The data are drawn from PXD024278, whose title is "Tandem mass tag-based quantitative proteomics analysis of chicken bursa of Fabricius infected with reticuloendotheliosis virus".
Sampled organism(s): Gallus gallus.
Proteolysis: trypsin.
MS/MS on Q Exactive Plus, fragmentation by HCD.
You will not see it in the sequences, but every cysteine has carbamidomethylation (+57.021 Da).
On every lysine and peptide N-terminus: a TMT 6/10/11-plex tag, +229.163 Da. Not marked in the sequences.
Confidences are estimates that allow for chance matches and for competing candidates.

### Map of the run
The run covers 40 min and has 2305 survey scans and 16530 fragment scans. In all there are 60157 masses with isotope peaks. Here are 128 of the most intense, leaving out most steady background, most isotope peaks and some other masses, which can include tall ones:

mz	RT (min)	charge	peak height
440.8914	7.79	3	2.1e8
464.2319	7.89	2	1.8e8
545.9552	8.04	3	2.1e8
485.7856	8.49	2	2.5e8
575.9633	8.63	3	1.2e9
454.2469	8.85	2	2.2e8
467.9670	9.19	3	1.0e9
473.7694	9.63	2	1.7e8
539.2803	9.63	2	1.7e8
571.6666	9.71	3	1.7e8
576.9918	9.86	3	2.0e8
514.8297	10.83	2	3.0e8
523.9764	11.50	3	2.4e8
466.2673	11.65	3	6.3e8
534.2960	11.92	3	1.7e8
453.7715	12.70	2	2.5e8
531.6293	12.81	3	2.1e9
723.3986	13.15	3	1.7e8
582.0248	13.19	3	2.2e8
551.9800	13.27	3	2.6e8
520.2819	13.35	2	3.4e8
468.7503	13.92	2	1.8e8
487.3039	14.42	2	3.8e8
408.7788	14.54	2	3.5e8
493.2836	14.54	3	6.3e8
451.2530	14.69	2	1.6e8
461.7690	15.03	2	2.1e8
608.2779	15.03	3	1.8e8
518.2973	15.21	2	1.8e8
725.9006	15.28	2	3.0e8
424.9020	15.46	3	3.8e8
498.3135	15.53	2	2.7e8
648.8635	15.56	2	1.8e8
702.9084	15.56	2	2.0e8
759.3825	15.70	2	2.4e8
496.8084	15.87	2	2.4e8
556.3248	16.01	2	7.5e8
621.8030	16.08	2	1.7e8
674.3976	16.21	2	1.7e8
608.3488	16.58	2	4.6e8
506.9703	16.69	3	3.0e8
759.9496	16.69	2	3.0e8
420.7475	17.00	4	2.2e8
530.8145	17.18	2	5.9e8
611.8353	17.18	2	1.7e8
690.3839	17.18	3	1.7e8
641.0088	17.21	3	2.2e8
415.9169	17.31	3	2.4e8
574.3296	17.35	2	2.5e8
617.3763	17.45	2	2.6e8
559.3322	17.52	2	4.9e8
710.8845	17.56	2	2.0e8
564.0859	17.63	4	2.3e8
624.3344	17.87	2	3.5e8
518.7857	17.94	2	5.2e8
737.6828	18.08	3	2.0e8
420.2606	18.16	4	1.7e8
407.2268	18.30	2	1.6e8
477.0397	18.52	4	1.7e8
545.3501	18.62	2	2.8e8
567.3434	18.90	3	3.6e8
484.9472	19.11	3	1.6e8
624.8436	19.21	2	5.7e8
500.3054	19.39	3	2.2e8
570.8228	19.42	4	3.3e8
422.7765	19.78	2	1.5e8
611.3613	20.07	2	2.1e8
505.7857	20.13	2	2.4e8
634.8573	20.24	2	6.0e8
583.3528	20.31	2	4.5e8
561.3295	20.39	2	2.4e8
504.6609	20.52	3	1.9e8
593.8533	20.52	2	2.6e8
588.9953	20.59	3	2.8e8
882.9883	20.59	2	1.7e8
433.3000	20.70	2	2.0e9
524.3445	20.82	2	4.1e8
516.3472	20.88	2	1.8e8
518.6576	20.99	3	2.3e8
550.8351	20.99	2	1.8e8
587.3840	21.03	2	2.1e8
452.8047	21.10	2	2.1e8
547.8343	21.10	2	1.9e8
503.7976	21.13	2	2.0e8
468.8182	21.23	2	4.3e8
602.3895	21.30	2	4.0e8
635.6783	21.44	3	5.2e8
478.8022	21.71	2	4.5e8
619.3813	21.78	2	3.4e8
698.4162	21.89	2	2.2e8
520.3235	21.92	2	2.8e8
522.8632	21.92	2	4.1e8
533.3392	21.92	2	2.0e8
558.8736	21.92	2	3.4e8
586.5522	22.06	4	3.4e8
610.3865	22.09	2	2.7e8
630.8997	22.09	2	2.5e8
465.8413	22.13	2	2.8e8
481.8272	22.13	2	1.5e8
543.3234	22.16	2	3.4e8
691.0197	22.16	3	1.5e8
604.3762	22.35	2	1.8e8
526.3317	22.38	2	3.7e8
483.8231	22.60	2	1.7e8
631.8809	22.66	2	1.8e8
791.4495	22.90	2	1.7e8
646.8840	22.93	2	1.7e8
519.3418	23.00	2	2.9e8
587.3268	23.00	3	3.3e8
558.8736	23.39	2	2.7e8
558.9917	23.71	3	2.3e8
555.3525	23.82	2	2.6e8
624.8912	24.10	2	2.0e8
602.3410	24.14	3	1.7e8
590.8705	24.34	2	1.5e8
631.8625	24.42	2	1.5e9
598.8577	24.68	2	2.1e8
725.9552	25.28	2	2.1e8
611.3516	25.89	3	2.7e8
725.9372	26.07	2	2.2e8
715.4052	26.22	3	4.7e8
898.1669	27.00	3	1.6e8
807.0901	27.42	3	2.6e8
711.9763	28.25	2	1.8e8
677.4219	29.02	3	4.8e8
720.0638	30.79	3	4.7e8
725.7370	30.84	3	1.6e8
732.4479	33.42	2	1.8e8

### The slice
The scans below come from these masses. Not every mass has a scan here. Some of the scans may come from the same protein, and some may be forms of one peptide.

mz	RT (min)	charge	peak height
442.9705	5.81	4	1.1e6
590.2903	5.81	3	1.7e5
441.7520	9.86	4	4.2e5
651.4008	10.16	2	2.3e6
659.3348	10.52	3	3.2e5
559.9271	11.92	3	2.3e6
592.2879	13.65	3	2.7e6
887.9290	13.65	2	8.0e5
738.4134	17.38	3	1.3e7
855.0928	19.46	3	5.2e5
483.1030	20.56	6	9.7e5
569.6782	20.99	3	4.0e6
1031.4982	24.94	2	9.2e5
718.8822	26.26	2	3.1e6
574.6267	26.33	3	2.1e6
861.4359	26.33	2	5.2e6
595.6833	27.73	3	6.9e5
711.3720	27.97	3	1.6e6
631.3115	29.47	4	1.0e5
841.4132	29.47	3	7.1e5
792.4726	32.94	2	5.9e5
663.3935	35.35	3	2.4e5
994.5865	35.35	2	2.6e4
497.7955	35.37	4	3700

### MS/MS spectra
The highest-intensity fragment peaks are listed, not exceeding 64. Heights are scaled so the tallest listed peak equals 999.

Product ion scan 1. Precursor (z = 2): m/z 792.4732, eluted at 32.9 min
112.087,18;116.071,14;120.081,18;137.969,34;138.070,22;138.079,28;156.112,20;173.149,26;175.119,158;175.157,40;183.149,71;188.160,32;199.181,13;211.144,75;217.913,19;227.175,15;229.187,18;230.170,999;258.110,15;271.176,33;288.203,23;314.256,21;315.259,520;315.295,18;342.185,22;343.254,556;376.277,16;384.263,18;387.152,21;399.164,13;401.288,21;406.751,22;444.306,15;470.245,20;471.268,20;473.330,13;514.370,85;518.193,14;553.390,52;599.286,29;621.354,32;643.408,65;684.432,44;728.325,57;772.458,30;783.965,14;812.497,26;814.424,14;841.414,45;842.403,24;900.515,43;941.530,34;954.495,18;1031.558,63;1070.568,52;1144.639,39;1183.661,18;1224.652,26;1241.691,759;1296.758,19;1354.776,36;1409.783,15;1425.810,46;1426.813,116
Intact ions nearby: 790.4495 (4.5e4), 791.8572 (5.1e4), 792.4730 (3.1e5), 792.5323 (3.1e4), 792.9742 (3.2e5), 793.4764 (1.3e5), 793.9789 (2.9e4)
Proposed peptide: IPLMQEEILLR (confidence 99%)
From: Methylcrotonoyl-CoA carboxylase subunit alpha, mitochondrial (RCJMB04_13e11, Q5ZK45)
Identified fragments:
112.087  Imm-R-NH3
175.119  y1
183.149  int PL-CO
199.181  int IL-CO
211.144  int PL
227.175  int IL
230.170  intact tag
258.110  int QE
271.176  y2-NH3
288.203  y2
315.259  a1
342.185  int PLM
343.254  b1
384.263  y3-NH3
387.152  int QEE
401.288  y3
470.245  int PLMQ
514.370  y4
518.193  int MQEE
553.390  b3
599.286  int PLMQE
621.354  y10++
643.408  y5
684.432  b4
728.325  int PLMQEE
772.458  y6
783.965  prec-NH3++
812.497  b5
900.515  y7
941.530  b6
1031.558  y8
1070.568  b7
1144.639  y9
1183.661  b8
1224.652  y10-NH3
1241.691  y10
1296.758  b9

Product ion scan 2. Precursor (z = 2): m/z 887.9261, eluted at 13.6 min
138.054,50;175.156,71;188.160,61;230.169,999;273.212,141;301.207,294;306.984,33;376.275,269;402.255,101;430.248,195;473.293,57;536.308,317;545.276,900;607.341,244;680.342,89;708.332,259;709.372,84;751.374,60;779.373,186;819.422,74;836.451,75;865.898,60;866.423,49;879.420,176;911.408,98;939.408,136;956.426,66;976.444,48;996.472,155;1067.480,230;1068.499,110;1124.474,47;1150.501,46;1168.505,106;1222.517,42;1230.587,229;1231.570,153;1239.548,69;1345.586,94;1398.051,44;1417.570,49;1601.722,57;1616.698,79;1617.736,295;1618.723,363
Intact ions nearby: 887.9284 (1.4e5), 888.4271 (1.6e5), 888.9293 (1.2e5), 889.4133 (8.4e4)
Proposed peptide: AEDYACQTACK (confidence 99%)
From: Reversion-inducing cysteine-rich protein with Kazal motifs (RECK, A0A1D5PUP4)
Identified fragments:
230.169  intact tag
273.212  a1
301.207  b1
376.275  y1
402.255  a2
430.248  b2
536.308  y2
545.276  b3
607.341  y3
680.342  a4
708.332  b4
779.373  b5
819.422  y5-NH3
836.451  y5
879.420  prec-NH3++
911.408  a6
939.408  b6
996.472  y6
1067.480  b7
1150.501  b8-H2O
1168.505  b8
1222.517  b9-NH3
1230.587  y8
1239.548  b9
1345.586  y9

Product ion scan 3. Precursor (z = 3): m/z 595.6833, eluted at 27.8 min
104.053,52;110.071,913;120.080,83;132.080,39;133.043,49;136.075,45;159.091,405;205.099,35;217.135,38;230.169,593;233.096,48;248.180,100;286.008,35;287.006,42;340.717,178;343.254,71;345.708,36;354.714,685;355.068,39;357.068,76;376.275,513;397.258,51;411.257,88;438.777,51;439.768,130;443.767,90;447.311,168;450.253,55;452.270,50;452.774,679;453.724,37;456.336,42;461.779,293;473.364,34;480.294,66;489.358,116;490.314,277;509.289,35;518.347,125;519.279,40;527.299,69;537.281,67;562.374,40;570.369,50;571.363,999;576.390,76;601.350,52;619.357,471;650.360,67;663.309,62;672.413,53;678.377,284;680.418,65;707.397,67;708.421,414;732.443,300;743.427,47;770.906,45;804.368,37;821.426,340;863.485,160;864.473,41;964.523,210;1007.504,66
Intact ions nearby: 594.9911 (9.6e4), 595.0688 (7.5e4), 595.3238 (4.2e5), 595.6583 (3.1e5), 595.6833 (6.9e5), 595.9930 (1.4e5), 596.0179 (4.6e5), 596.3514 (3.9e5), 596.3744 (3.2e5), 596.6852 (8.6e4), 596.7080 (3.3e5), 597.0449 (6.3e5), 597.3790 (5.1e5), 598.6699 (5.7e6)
Proposed peptide: ILDHLTMIENK (confidence 99%)
From: Cytoskeleton associated protein 5 (CKAP5, A0A3Q2U985)
Identified fragments:
104.053  Imm-M
110.071  Imm-H
205.099  int TM-CO
230.169  intact tag
233.096  int TM
343.254  b1
345.708  b4-H2O++
354.714  b4++
376.275  y1
411.257  b5++
452.774  b6-H2O++
456.336  b2
461.779  b6++
490.314  y2
527.299  b7++
571.363  b3
601.350  y3-H2O
619.357  y3
708.421  b4
732.443  y4
863.485  y5
964.523  y6

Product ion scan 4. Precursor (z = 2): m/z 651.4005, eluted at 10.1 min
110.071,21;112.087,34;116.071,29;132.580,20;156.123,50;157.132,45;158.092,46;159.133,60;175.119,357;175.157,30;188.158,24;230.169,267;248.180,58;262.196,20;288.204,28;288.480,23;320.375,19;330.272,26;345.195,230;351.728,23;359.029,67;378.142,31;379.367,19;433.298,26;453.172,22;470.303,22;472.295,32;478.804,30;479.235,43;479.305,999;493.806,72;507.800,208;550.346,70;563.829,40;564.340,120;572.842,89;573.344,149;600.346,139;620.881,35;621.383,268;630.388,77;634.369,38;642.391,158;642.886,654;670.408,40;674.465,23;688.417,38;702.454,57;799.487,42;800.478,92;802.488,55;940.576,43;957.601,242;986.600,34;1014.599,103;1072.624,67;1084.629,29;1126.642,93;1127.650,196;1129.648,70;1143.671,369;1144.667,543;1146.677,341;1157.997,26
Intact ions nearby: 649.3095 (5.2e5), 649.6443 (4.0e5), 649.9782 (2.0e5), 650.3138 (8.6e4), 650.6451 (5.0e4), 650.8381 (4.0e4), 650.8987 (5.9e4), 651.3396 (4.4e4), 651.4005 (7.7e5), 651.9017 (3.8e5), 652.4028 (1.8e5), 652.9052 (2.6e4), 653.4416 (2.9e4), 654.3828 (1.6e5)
Proposed peptide: DKPSQIR (confidence 50%)
From: T-complex protein 1 subunit delta (tcp-1 delta, Q9I8D6), if the peptide is right
Identified fragments:
112.087  Imm-R-NH3
158.092  y1-NH3
175.119  y1
230.169  intact tag
288.204  y2
345.195  b1
470.303  y6-H2O++
479.305  y6++
507.800  b5++
564.340  b6++
600.346  y5
642.391  prec-H2O++
642.886  prec-NH3++
670.408  int KPSQ
674.465  a2
702.454  b2
940.576  y6-NH3
957.601  y6
986.600  a5
1014.599  b5

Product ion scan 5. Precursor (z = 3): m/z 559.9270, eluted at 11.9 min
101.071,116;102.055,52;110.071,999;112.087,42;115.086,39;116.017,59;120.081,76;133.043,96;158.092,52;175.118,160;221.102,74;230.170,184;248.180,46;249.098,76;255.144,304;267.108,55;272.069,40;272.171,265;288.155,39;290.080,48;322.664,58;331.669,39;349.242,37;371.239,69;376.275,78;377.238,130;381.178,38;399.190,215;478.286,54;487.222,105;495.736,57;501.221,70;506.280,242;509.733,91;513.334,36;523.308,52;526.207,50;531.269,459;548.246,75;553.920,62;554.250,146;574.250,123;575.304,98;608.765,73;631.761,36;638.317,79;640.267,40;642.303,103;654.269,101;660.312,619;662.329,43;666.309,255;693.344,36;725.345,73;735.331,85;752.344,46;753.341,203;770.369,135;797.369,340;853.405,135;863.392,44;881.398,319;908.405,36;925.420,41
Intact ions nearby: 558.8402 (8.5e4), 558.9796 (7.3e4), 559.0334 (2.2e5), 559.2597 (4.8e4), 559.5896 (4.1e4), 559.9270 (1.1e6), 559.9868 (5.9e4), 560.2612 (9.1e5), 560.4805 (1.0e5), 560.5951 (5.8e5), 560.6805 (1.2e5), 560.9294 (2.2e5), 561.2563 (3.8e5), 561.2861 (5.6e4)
Proposed peptide: FECSQHECVPR (confidence 99%)
From: Reversion-inducing cysteine-rich protein with Kazal motifs (RECK, A0A1D5PUP4)
Identified fragments:
101.071  Imm-Q
102.055  Imm-E
110.071  Imm-H
112.087  Imm-R-NH3
120.081  Imm-F
133.043  Imm-C(cam)
158.092  y1-NH3
175.118  y1
230.170  intact tag
249.098  int HE-H2O
255.144  y2-NH3
267.108  int HE
272.069  int EC-H2O
272.171  y2
290.080  int EC
349.242  a1
371.239  y3
377.238  b1
399.190  y6++
478.286  a2
501.221  b6-NH3++
506.280  b2
509.733  b6++
526.207  int HECV
531.269  y4
553.920  prec-H2O+++
554.250  prec-NH3+++
574.250  b7++
638.317  a3
642.303  y5-H2O
654.269  b8++
660.312  y5
666.309  b3
725.345  a4
735.331  b4-H2O
753.341  b4
797.369  y6
853.405  a5
863.392  b5-H2O
881.398  b5
908.405  y7-NH3
925.420  y7

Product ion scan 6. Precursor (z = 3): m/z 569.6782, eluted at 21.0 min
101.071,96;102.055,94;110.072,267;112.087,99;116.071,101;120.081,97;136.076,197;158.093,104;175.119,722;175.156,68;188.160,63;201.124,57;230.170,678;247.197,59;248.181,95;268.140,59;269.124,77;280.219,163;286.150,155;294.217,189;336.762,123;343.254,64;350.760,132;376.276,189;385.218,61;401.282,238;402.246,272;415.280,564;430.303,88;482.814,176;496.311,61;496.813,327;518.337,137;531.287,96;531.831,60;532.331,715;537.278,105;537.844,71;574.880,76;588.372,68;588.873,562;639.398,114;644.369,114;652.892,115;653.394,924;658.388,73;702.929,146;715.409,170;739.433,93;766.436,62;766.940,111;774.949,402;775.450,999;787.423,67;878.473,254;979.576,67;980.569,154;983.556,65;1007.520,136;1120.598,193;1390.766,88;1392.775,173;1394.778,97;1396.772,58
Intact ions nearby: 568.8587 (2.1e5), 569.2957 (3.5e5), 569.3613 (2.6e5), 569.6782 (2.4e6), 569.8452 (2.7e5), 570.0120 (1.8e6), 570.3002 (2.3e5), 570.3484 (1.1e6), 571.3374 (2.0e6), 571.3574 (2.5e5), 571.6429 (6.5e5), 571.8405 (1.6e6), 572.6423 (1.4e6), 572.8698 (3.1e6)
Proposed peptide: KLEYALEVQR (confidence 99%)
From: Centromere protein U (CENPU, Q2Z1W2)
Identified fragments:
101.071  Imm-Q
102.055  Imm-E
112.087  Imm-R-NH3
136.076  Imm-Y
158.093  y1-NH3
175.119  y1
230.170  intact tag
286.150  y2-NH3
294.217  b1++
350.760  b2++
385.218  y3-NH3
402.246  y3
415.280  b3++
496.813  b4++
531.287  y4
532.331  b5++
588.873  b6++
644.369  y5
653.394  b7++
702.929  b8++
715.409  y6
878.473  y7
1007.520  y8
1120.598  y9

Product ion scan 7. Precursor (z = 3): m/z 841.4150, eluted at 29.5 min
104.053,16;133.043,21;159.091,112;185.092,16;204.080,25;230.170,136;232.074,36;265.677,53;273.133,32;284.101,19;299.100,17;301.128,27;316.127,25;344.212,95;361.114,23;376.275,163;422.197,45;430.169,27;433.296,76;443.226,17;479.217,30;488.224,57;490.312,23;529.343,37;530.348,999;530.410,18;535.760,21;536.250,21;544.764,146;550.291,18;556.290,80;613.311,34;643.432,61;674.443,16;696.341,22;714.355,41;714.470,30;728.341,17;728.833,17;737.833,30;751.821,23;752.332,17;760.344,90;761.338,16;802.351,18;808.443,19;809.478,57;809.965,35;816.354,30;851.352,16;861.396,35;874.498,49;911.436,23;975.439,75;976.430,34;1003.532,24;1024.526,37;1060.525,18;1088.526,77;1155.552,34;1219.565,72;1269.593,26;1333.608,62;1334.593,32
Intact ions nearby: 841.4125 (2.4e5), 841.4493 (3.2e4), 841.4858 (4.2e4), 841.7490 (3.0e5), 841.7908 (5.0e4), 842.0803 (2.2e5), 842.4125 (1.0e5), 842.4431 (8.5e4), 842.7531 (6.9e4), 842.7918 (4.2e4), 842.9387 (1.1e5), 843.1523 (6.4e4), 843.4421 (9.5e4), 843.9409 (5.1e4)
Proposed peptide: NPDGTM(ox)NLMNWECAIPGK (confidence 99%)
From: SUMO-conjugating enzyme UBC9 (UBE2I, P63283)
Identified fragments:
104.053  Imm-M
133.043  Imm-C(cam)
159.091  Imm-W
204.080  int CA-CO
230.170  intact tag
232.074  int CA
265.677  y3++
273.133  int NW-CO
301.128  int NW
316.127  int WE
344.212  b1
361.114  int ECA
376.275  y1
430.169  int NWE
433.296  y2
530.348  y3
556.290  b3
613.311  b4
643.432  y4
696.341  b5-H2O
714.355  b5
714.470  y5
861.396  b6
874.498  y6
911.436  b7-CH4SO
975.439  b7
1003.532  y7
1024.526  b8-CH4SO
1060.525  a8
1088.526  b8
1219.565  b9
1333.608  b10

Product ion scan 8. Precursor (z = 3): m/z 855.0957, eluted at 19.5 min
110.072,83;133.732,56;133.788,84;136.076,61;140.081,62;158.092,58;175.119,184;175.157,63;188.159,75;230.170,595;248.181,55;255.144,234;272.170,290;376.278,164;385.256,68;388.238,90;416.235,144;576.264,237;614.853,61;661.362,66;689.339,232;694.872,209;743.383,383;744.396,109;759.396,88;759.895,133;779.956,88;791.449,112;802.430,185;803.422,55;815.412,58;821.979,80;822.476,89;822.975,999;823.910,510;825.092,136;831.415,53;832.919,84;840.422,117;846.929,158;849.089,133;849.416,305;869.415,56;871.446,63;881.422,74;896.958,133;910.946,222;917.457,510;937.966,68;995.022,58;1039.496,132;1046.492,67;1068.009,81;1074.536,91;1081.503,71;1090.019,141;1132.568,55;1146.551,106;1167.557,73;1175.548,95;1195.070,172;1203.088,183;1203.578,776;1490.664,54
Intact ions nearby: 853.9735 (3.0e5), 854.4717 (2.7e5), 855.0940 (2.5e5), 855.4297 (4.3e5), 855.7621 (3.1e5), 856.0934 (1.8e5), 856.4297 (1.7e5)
Proposed peptide: GECLIDEECKQPCTIPR (confidence 99%)
From: Transcriptional repressor NF-X1 (NFX1, A0A8V0XXS0)
Identified fragments:
158.092  y1-NH3
175.119  y1
230.170  intact tag
255.144  y2-NH3
272.170  y2
385.256  y3
388.238  a2
416.235  b2
576.264  b3
614.853  y8++
689.339  b4
694.872  y9++
743.383  y6
759.396  y10++
759.895  y10++ isotope
802.430  b5
815.412  y11-NH3++
823.910  y11++
846.929  b10++
849.089  prec-H2O+++
849.416  prec-NH3+++
871.446  y7
881.422  y12++
910.946  b11++
917.457  b6
937.966  y13++
1039.496  b13++
1046.492  b7
1074.536  y15++
1081.503  b14-NH3++
1090.019  b14++
1146.551  b15++
1175.548  b8
1195.070  b16++

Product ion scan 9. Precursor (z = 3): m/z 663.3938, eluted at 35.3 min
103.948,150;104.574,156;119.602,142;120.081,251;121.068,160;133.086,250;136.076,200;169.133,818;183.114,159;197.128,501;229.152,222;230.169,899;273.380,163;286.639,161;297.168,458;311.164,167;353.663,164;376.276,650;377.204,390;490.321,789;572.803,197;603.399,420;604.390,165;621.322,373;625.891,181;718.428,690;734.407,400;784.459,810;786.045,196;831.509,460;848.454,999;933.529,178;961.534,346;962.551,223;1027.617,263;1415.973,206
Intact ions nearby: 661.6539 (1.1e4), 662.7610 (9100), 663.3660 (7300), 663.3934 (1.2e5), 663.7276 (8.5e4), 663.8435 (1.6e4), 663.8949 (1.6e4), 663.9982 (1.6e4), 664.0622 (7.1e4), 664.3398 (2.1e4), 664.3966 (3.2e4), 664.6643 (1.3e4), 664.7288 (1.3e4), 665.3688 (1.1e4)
Proposed peptide: M(ox)PFINIPVLDINK (confidence 99%)
From: Reversion-inducing cysteine-rich protein with Kazal motifs (RECK, A0A1D5PUP4)
Identified fragments:
120.081  Imm-F
169.133  int PV-CO
197.128  int PV
230.169  intact tag
376.276  y1
377.204  b1
490.321  y2
603.399  y3
621.322  b3
718.428  y4
734.407  b4
831.509  y5
848.454  b5
961.534  b6
1027.617  y7

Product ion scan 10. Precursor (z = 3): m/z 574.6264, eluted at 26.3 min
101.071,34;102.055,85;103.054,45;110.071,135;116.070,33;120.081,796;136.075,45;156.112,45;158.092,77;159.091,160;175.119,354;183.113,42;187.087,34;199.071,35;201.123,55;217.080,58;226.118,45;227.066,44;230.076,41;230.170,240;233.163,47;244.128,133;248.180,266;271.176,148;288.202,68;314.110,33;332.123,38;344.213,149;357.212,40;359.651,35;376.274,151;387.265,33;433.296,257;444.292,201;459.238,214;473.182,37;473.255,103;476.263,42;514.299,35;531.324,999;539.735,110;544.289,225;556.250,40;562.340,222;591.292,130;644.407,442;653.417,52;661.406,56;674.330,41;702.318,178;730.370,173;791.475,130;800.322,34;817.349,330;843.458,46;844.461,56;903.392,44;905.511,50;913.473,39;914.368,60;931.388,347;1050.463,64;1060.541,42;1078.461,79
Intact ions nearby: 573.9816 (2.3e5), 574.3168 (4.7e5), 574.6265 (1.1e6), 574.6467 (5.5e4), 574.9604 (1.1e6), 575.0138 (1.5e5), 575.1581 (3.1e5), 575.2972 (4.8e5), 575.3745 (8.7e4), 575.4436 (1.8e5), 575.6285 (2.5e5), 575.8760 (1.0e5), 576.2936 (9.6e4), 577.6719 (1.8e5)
Proposed peptide: NDDQDNFISGVLR (confidence 99%)
From: TBC1 domain family member 15 (TBC1D15, A0A8V0YAM9)
Identified fragments:
101.071  Imm-Q
120.081  Imm-F
158.092  y1-NH3
175.119  y1
183.113  int IS-H2O
201.123  int IS
226.118  int SGV-H2O
230.076  int DN
230.170  intact tag
244.128  int SGV
271.176  y2-NH3
288.202  y2
344.213  b1
357.212  int ISGV
444.292  y4
459.238  b2
514.299  y5-NH3
531.324  y5
556.250  b3-H2O
644.407  y6
674.330  a4
702.318  b4
791.475  y7
800.322  b5-NH3
817.349  b5
903.392  a6
905.511  y8
914.368  b6-NH3
931.388  b6
1050.463  a7
1078.461  b7
Another precursor seems to contribute: NEAWLSEVEGK, 3+, precursor 573.98. Ions: y1 376.274, y2 433.296, b2 473.255, b3 544.289, y3 562.340, y4 661.406, b4 730.370, b5 843.458

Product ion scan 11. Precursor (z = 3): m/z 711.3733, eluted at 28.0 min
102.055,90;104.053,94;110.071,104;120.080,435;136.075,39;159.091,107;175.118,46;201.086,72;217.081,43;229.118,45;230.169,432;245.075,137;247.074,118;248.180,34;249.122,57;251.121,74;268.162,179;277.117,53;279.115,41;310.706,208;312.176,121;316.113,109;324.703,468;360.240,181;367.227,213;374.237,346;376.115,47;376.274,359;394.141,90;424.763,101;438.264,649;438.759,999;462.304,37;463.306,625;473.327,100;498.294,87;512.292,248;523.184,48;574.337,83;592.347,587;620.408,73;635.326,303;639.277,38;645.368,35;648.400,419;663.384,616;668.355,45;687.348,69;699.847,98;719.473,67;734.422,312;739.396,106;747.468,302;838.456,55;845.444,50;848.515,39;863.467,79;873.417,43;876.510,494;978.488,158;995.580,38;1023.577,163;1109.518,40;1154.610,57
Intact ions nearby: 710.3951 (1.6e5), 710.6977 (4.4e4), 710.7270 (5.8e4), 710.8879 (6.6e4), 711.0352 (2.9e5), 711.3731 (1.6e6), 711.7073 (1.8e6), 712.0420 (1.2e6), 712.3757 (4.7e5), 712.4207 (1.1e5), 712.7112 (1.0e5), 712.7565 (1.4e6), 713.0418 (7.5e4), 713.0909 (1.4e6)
Proposed peptide: HAPLVEFMDEAAESK (confidence 99%)
From: Methylcrotonoyl-CoA carboxylase subunit alpha, mitochondrial (RCJMB04_13e11, Q5ZK45)
Identified fragments:
102.055  Imm-E
104.053  Imm-M
110.071  Imm-H
120.080  Imm-F
201.086  int EA
217.081  int ES
229.118  int VE
230.169  intact tag
245.075  int DE
247.074  int MD
249.122  int EF-CO
251.121  int FM-CO
268.162  b3++
277.117  int EF
279.115  int FM
316.113  int DEA
324.703  b4++
367.227  b1
374.237  b5++
376.115  int MDE
376.274  y1
394.141  int FMD
438.264  b2
438.759  b6++
463.306  y2
512.292  b7++
523.184  int EFMD
574.337  y3-H2O
592.347  y3
620.408  a4
635.326  b9++
645.368  y4-H2O
648.400  b4
663.384  y4
699.847  b10++
719.473  a5
734.422  y5
747.468  b5
845.444  y6-H2O
848.515  a6
863.467  y6
876.510  b6
978.488  y7
995.580  a7
1023.577  b7
1154.610  b8

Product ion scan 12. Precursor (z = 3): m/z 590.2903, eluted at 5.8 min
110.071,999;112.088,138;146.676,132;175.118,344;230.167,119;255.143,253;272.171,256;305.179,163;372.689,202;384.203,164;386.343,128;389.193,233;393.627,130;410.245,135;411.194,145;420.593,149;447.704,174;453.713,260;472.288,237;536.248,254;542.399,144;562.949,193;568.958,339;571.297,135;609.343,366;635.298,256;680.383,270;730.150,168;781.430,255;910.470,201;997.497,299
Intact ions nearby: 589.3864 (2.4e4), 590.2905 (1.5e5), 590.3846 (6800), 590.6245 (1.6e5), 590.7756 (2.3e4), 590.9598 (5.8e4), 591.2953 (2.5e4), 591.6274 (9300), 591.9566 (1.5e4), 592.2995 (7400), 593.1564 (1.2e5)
Proposed peptide: NM(ox)GSHSETAHTVPR (confidence 99%)
From: Cytoskeleton associated protein 5 (CKAP5, A0A3Q2U985)
Identified fragments:
110.071  Imm-H
112.088  Imm-R-NH3
175.118  y1
255.143  y2-NH3
272.171  y2
305.179  y5++
472.288  y4
568.958  prec-CH4SO+++
609.343  y5
635.298  b4
680.383  y6
781.430  y7
910.470  y8
997.497  y9

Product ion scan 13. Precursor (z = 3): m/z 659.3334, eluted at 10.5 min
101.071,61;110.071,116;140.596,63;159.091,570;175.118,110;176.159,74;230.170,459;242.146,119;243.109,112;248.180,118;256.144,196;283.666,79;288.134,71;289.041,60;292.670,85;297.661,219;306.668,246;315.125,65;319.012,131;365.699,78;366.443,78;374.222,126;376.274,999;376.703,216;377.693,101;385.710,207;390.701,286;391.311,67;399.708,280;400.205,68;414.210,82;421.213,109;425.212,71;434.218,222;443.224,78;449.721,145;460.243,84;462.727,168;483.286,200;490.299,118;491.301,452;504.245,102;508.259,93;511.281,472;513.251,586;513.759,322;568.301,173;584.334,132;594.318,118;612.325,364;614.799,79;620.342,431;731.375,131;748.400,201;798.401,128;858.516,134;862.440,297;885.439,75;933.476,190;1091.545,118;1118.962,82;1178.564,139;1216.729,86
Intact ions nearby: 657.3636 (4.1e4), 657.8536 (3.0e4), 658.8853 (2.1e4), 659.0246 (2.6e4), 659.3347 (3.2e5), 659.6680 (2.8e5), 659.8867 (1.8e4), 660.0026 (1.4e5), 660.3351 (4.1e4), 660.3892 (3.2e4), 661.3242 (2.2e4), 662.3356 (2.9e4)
Proposed peptide: SGHTWSGTANQEDK (confidence 99%)
From: Trinucleotide repeat-containing gene 6C protein (TNRC6C, A0A8V1APY9)
Identified fragments:
101.071  Imm-Q
110.071  Imm-H
159.091  Imm-W
230.170  intact tag
243.109  int NQ
256.144  b3++
288.134  int TW
297.661  b4-H2O++
306.668  b4++
365.699  y4-H2O++
374.222  b2
376.274  y1
390.701  b5-H2O++
399.708  b5++
434.218  b6-H2O++
443.224  b6++
462.727  b7-H2O++
483.286  a3
491.301  y2
511.281  b3
513.251  b8-H2O++
584.334  a4
594.318  b4-H2O
612.325  b4
614.799  b10++
620.342  y3
731.375  y4-NH3
748.400  y4
798.401  b5
862.440  y5
885.439  b6
933.476  y6
1091.545  y8
1178.564  y9

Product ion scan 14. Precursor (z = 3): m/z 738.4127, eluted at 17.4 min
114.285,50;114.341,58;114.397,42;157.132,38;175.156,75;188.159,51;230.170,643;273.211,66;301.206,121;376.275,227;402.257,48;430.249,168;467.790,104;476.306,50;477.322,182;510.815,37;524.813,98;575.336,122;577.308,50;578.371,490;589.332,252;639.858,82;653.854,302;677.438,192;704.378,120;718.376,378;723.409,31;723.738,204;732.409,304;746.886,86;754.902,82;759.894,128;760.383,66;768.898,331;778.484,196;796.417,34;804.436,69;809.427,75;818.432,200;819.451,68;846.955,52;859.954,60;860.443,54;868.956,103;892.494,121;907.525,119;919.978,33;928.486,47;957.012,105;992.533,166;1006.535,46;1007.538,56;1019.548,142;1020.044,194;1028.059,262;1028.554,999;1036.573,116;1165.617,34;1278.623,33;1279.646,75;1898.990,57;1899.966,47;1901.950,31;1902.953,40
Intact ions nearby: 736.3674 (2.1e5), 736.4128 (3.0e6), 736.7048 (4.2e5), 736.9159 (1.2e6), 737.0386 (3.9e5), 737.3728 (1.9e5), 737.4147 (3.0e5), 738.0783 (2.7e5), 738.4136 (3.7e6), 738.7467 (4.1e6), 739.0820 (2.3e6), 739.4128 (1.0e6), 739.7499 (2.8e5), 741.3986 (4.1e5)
Proposed peptide: AEFKNEEETVTTK (confidence 99%)
From: Clathrin interactor 1 (CLINT1, A0A8V0YJN8)
Identified fragments:
230.170  intact tag
273.211  a1
301.206  b1
376.275  y1
402.257  a2
430.249  b2
467.790  b4++
477.322  y2
524.813  b5++
578.371  y3
589.332  b6++
653.854  b7++
677.438  y4
718.376  b8++
732.409  prec-H2O+++
759.894  b9-H2O++
760.383  b9-NH3++
768.898  b9++
778.484  y5
809.427  b10-H2O++
818.432  b10++
859.954  b11-H2O++
860.443  b11-NH3++
868.956  b11++
892.494  y11++
907.525  y6
957.012  y12++
1019.548  y7-NH3
1036.573  y7
1165.617  y8
1279.646  y9

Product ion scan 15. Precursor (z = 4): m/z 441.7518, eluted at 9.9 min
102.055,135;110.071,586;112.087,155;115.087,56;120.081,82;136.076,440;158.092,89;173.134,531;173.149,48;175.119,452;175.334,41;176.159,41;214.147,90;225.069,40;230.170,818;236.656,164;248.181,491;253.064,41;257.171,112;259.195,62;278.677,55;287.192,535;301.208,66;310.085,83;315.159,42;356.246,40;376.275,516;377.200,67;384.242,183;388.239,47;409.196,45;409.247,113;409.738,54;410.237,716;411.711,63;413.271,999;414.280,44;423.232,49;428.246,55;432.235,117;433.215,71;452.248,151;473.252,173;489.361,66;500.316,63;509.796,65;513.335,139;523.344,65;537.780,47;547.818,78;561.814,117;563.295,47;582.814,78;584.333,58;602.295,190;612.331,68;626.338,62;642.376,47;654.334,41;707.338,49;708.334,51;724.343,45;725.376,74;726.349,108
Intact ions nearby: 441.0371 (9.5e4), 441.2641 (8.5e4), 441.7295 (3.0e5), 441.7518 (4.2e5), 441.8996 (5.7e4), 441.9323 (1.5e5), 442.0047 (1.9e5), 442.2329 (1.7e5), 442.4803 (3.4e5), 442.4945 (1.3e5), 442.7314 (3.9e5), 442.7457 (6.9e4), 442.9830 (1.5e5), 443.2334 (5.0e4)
Proposed peptide: AGDEYKEHK (confidence 99%)
From: Centromere protein U (CENPU, Q2Z1W2)
Identified fragments:
102.055  Imm-E
110.071  Imm-H
136.076  Imm-Y
230.170  intact tag
257.171  y2++
301.208  b1
376.275  y1
388.239  y5+++
473.252  b3
500.316  y4++
513.335  y2
561.814  b6++
602.295  b4
626.338  b7++
642.376  y3

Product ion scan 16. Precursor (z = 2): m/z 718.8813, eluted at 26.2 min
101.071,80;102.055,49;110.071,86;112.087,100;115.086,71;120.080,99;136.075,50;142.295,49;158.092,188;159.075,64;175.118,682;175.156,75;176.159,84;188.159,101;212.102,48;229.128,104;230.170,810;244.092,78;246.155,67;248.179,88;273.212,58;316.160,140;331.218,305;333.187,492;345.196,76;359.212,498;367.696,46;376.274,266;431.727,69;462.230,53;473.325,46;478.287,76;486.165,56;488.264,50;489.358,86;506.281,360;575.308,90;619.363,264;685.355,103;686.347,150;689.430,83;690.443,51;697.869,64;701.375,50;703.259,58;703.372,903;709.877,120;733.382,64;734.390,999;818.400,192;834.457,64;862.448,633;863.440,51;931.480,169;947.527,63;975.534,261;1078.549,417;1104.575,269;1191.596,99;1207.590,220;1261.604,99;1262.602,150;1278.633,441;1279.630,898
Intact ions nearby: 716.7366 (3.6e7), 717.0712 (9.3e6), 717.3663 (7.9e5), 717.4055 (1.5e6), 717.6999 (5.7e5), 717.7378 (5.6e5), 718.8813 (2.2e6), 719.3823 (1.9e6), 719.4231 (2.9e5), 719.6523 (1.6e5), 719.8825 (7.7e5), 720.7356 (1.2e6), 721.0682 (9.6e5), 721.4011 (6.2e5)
Proposed peptide: EFLDQLESAR (confidence 99%)
From: Methylcrotonoyl-CoA carboxylase subunit alpha, mitochondrial (RCJMB04_13e11, Q5ZK45)
Identified fragments:
101.071  Imm-Q
102.055  Imm-E
112.087  Imm-R-NH3
120.080  Imm-F
158.092  y1-NH3
159.075  int SA
175.118  y1
229.128  y2-NH3
230.170  intact tag
244.092  int DQ
246.155  y2
316.160  y3-NH3
331.218  a1
333.187  y3
359.212  b1
462.230  y4
478.287  a2
506.281  b2
575.308  y5
619.363  b3
685.355  y6-H2O
686.347  y6-NH3
703.372  y6
709.877  prec-H2O++
734.390  b4
818.400  y7
834.457  a5
862.448  b5
931.480  y8
975.534  b6
1078.549  y9
1104.575  b7
1191.596  b8

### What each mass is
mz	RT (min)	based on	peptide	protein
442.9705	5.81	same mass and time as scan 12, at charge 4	NM(ox)GSHSETAHTVPR	CKAP5
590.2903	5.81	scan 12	NM(ox)GSHSETAHTVPR	CKAP5
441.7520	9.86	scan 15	AGDEYKEHK	CENPU
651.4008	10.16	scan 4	DKPSQIR (only a guess)	tcp-1 delta, if the peptide is right
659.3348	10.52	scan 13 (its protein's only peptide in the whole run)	SGHTWSGTANQEDK	TNRC6C (rests on one peptide)
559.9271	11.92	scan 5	FECSQHECVPR	RECK
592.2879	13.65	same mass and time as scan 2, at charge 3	AEDYACQTACK	RECK
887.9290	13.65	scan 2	AEDYACQTACK	RECK
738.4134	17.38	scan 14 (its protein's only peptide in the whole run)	AEFKNEEETVTTK	CLINT1 (rests on one peptide)
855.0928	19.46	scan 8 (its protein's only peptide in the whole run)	GECLIDEECKQPCTIPR	NFX1 (rests on one peptide)
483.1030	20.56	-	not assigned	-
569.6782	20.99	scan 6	KLEYALEVQR	CENPU
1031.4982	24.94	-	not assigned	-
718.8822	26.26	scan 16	EFLDQLESAR	Methylcrotonoyl-CoA carboxylase subunit alpha, mitochondrial (Q5ZK45)
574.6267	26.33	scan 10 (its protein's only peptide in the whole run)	NDDQDNFISGVLR	TBC1D15 (rests on one peptide)
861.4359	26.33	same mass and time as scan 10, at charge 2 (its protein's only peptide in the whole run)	NDDQDNFISGVLR	TBC1D15 (rests on one peptide)
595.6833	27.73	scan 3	ILDHLTMIENK	CKAP5
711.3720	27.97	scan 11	HAPLVEFMDEAAESK	Methylcrotonoyl-CoA carboxylase subunit alpha, mitochondrial (Q5ZK45)
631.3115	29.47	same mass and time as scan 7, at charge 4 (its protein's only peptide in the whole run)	NPDGTM(ox)NLMNWECAIPGK	UBE2I (rests on one peptide)
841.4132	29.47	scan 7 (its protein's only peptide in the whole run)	NPDGTM(ox)NLMNWECAIPGK	UBE2I (rests on one peptide)
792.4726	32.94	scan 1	IPLMQEEILLR	Methylcrotonoyl-CoA carboxylase subunit alpha, mitochondrial (Q5ZK45)
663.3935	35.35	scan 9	M(ox)PFINIPVLDINK	RECK
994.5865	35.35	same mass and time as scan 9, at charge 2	M(ox)PFINIPVLDINK	RECK
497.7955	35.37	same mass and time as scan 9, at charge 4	M(ox)PFINIPVLDINK	RECK

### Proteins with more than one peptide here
- Scans 1, 11 and 16: 3 peptides of Methylcrotonoyl-CoA carboxylase subunit alpha, mitochondrial (RCJMB04_13e11, Q5ZK45). These scans cover residues 214-223, 359-369 and 699-713 of its 713 residues.
- Scans 2, 5 and 9: 3 peptides of Reversion-inducing cysteine-rich protein with Kazal motifs (RECK, A0A1D5PUP4). These scans cover residues 214-224, 386-398 and 696-706 of its 963 residues.
- Scans 3 and 12: 2 peptides of Cytoskeleton associated protein 5 (CKAP5, A0A3Q2U985). These scans cover residues 1505-1518 and 1811-1821 of its 2073 residues.
- Scans 6 and 15: 2 peptides of Centromere protein U (CENPU, Q2Z1W2). These scans cover residues 12-20 and 329-338 of its 345 residues.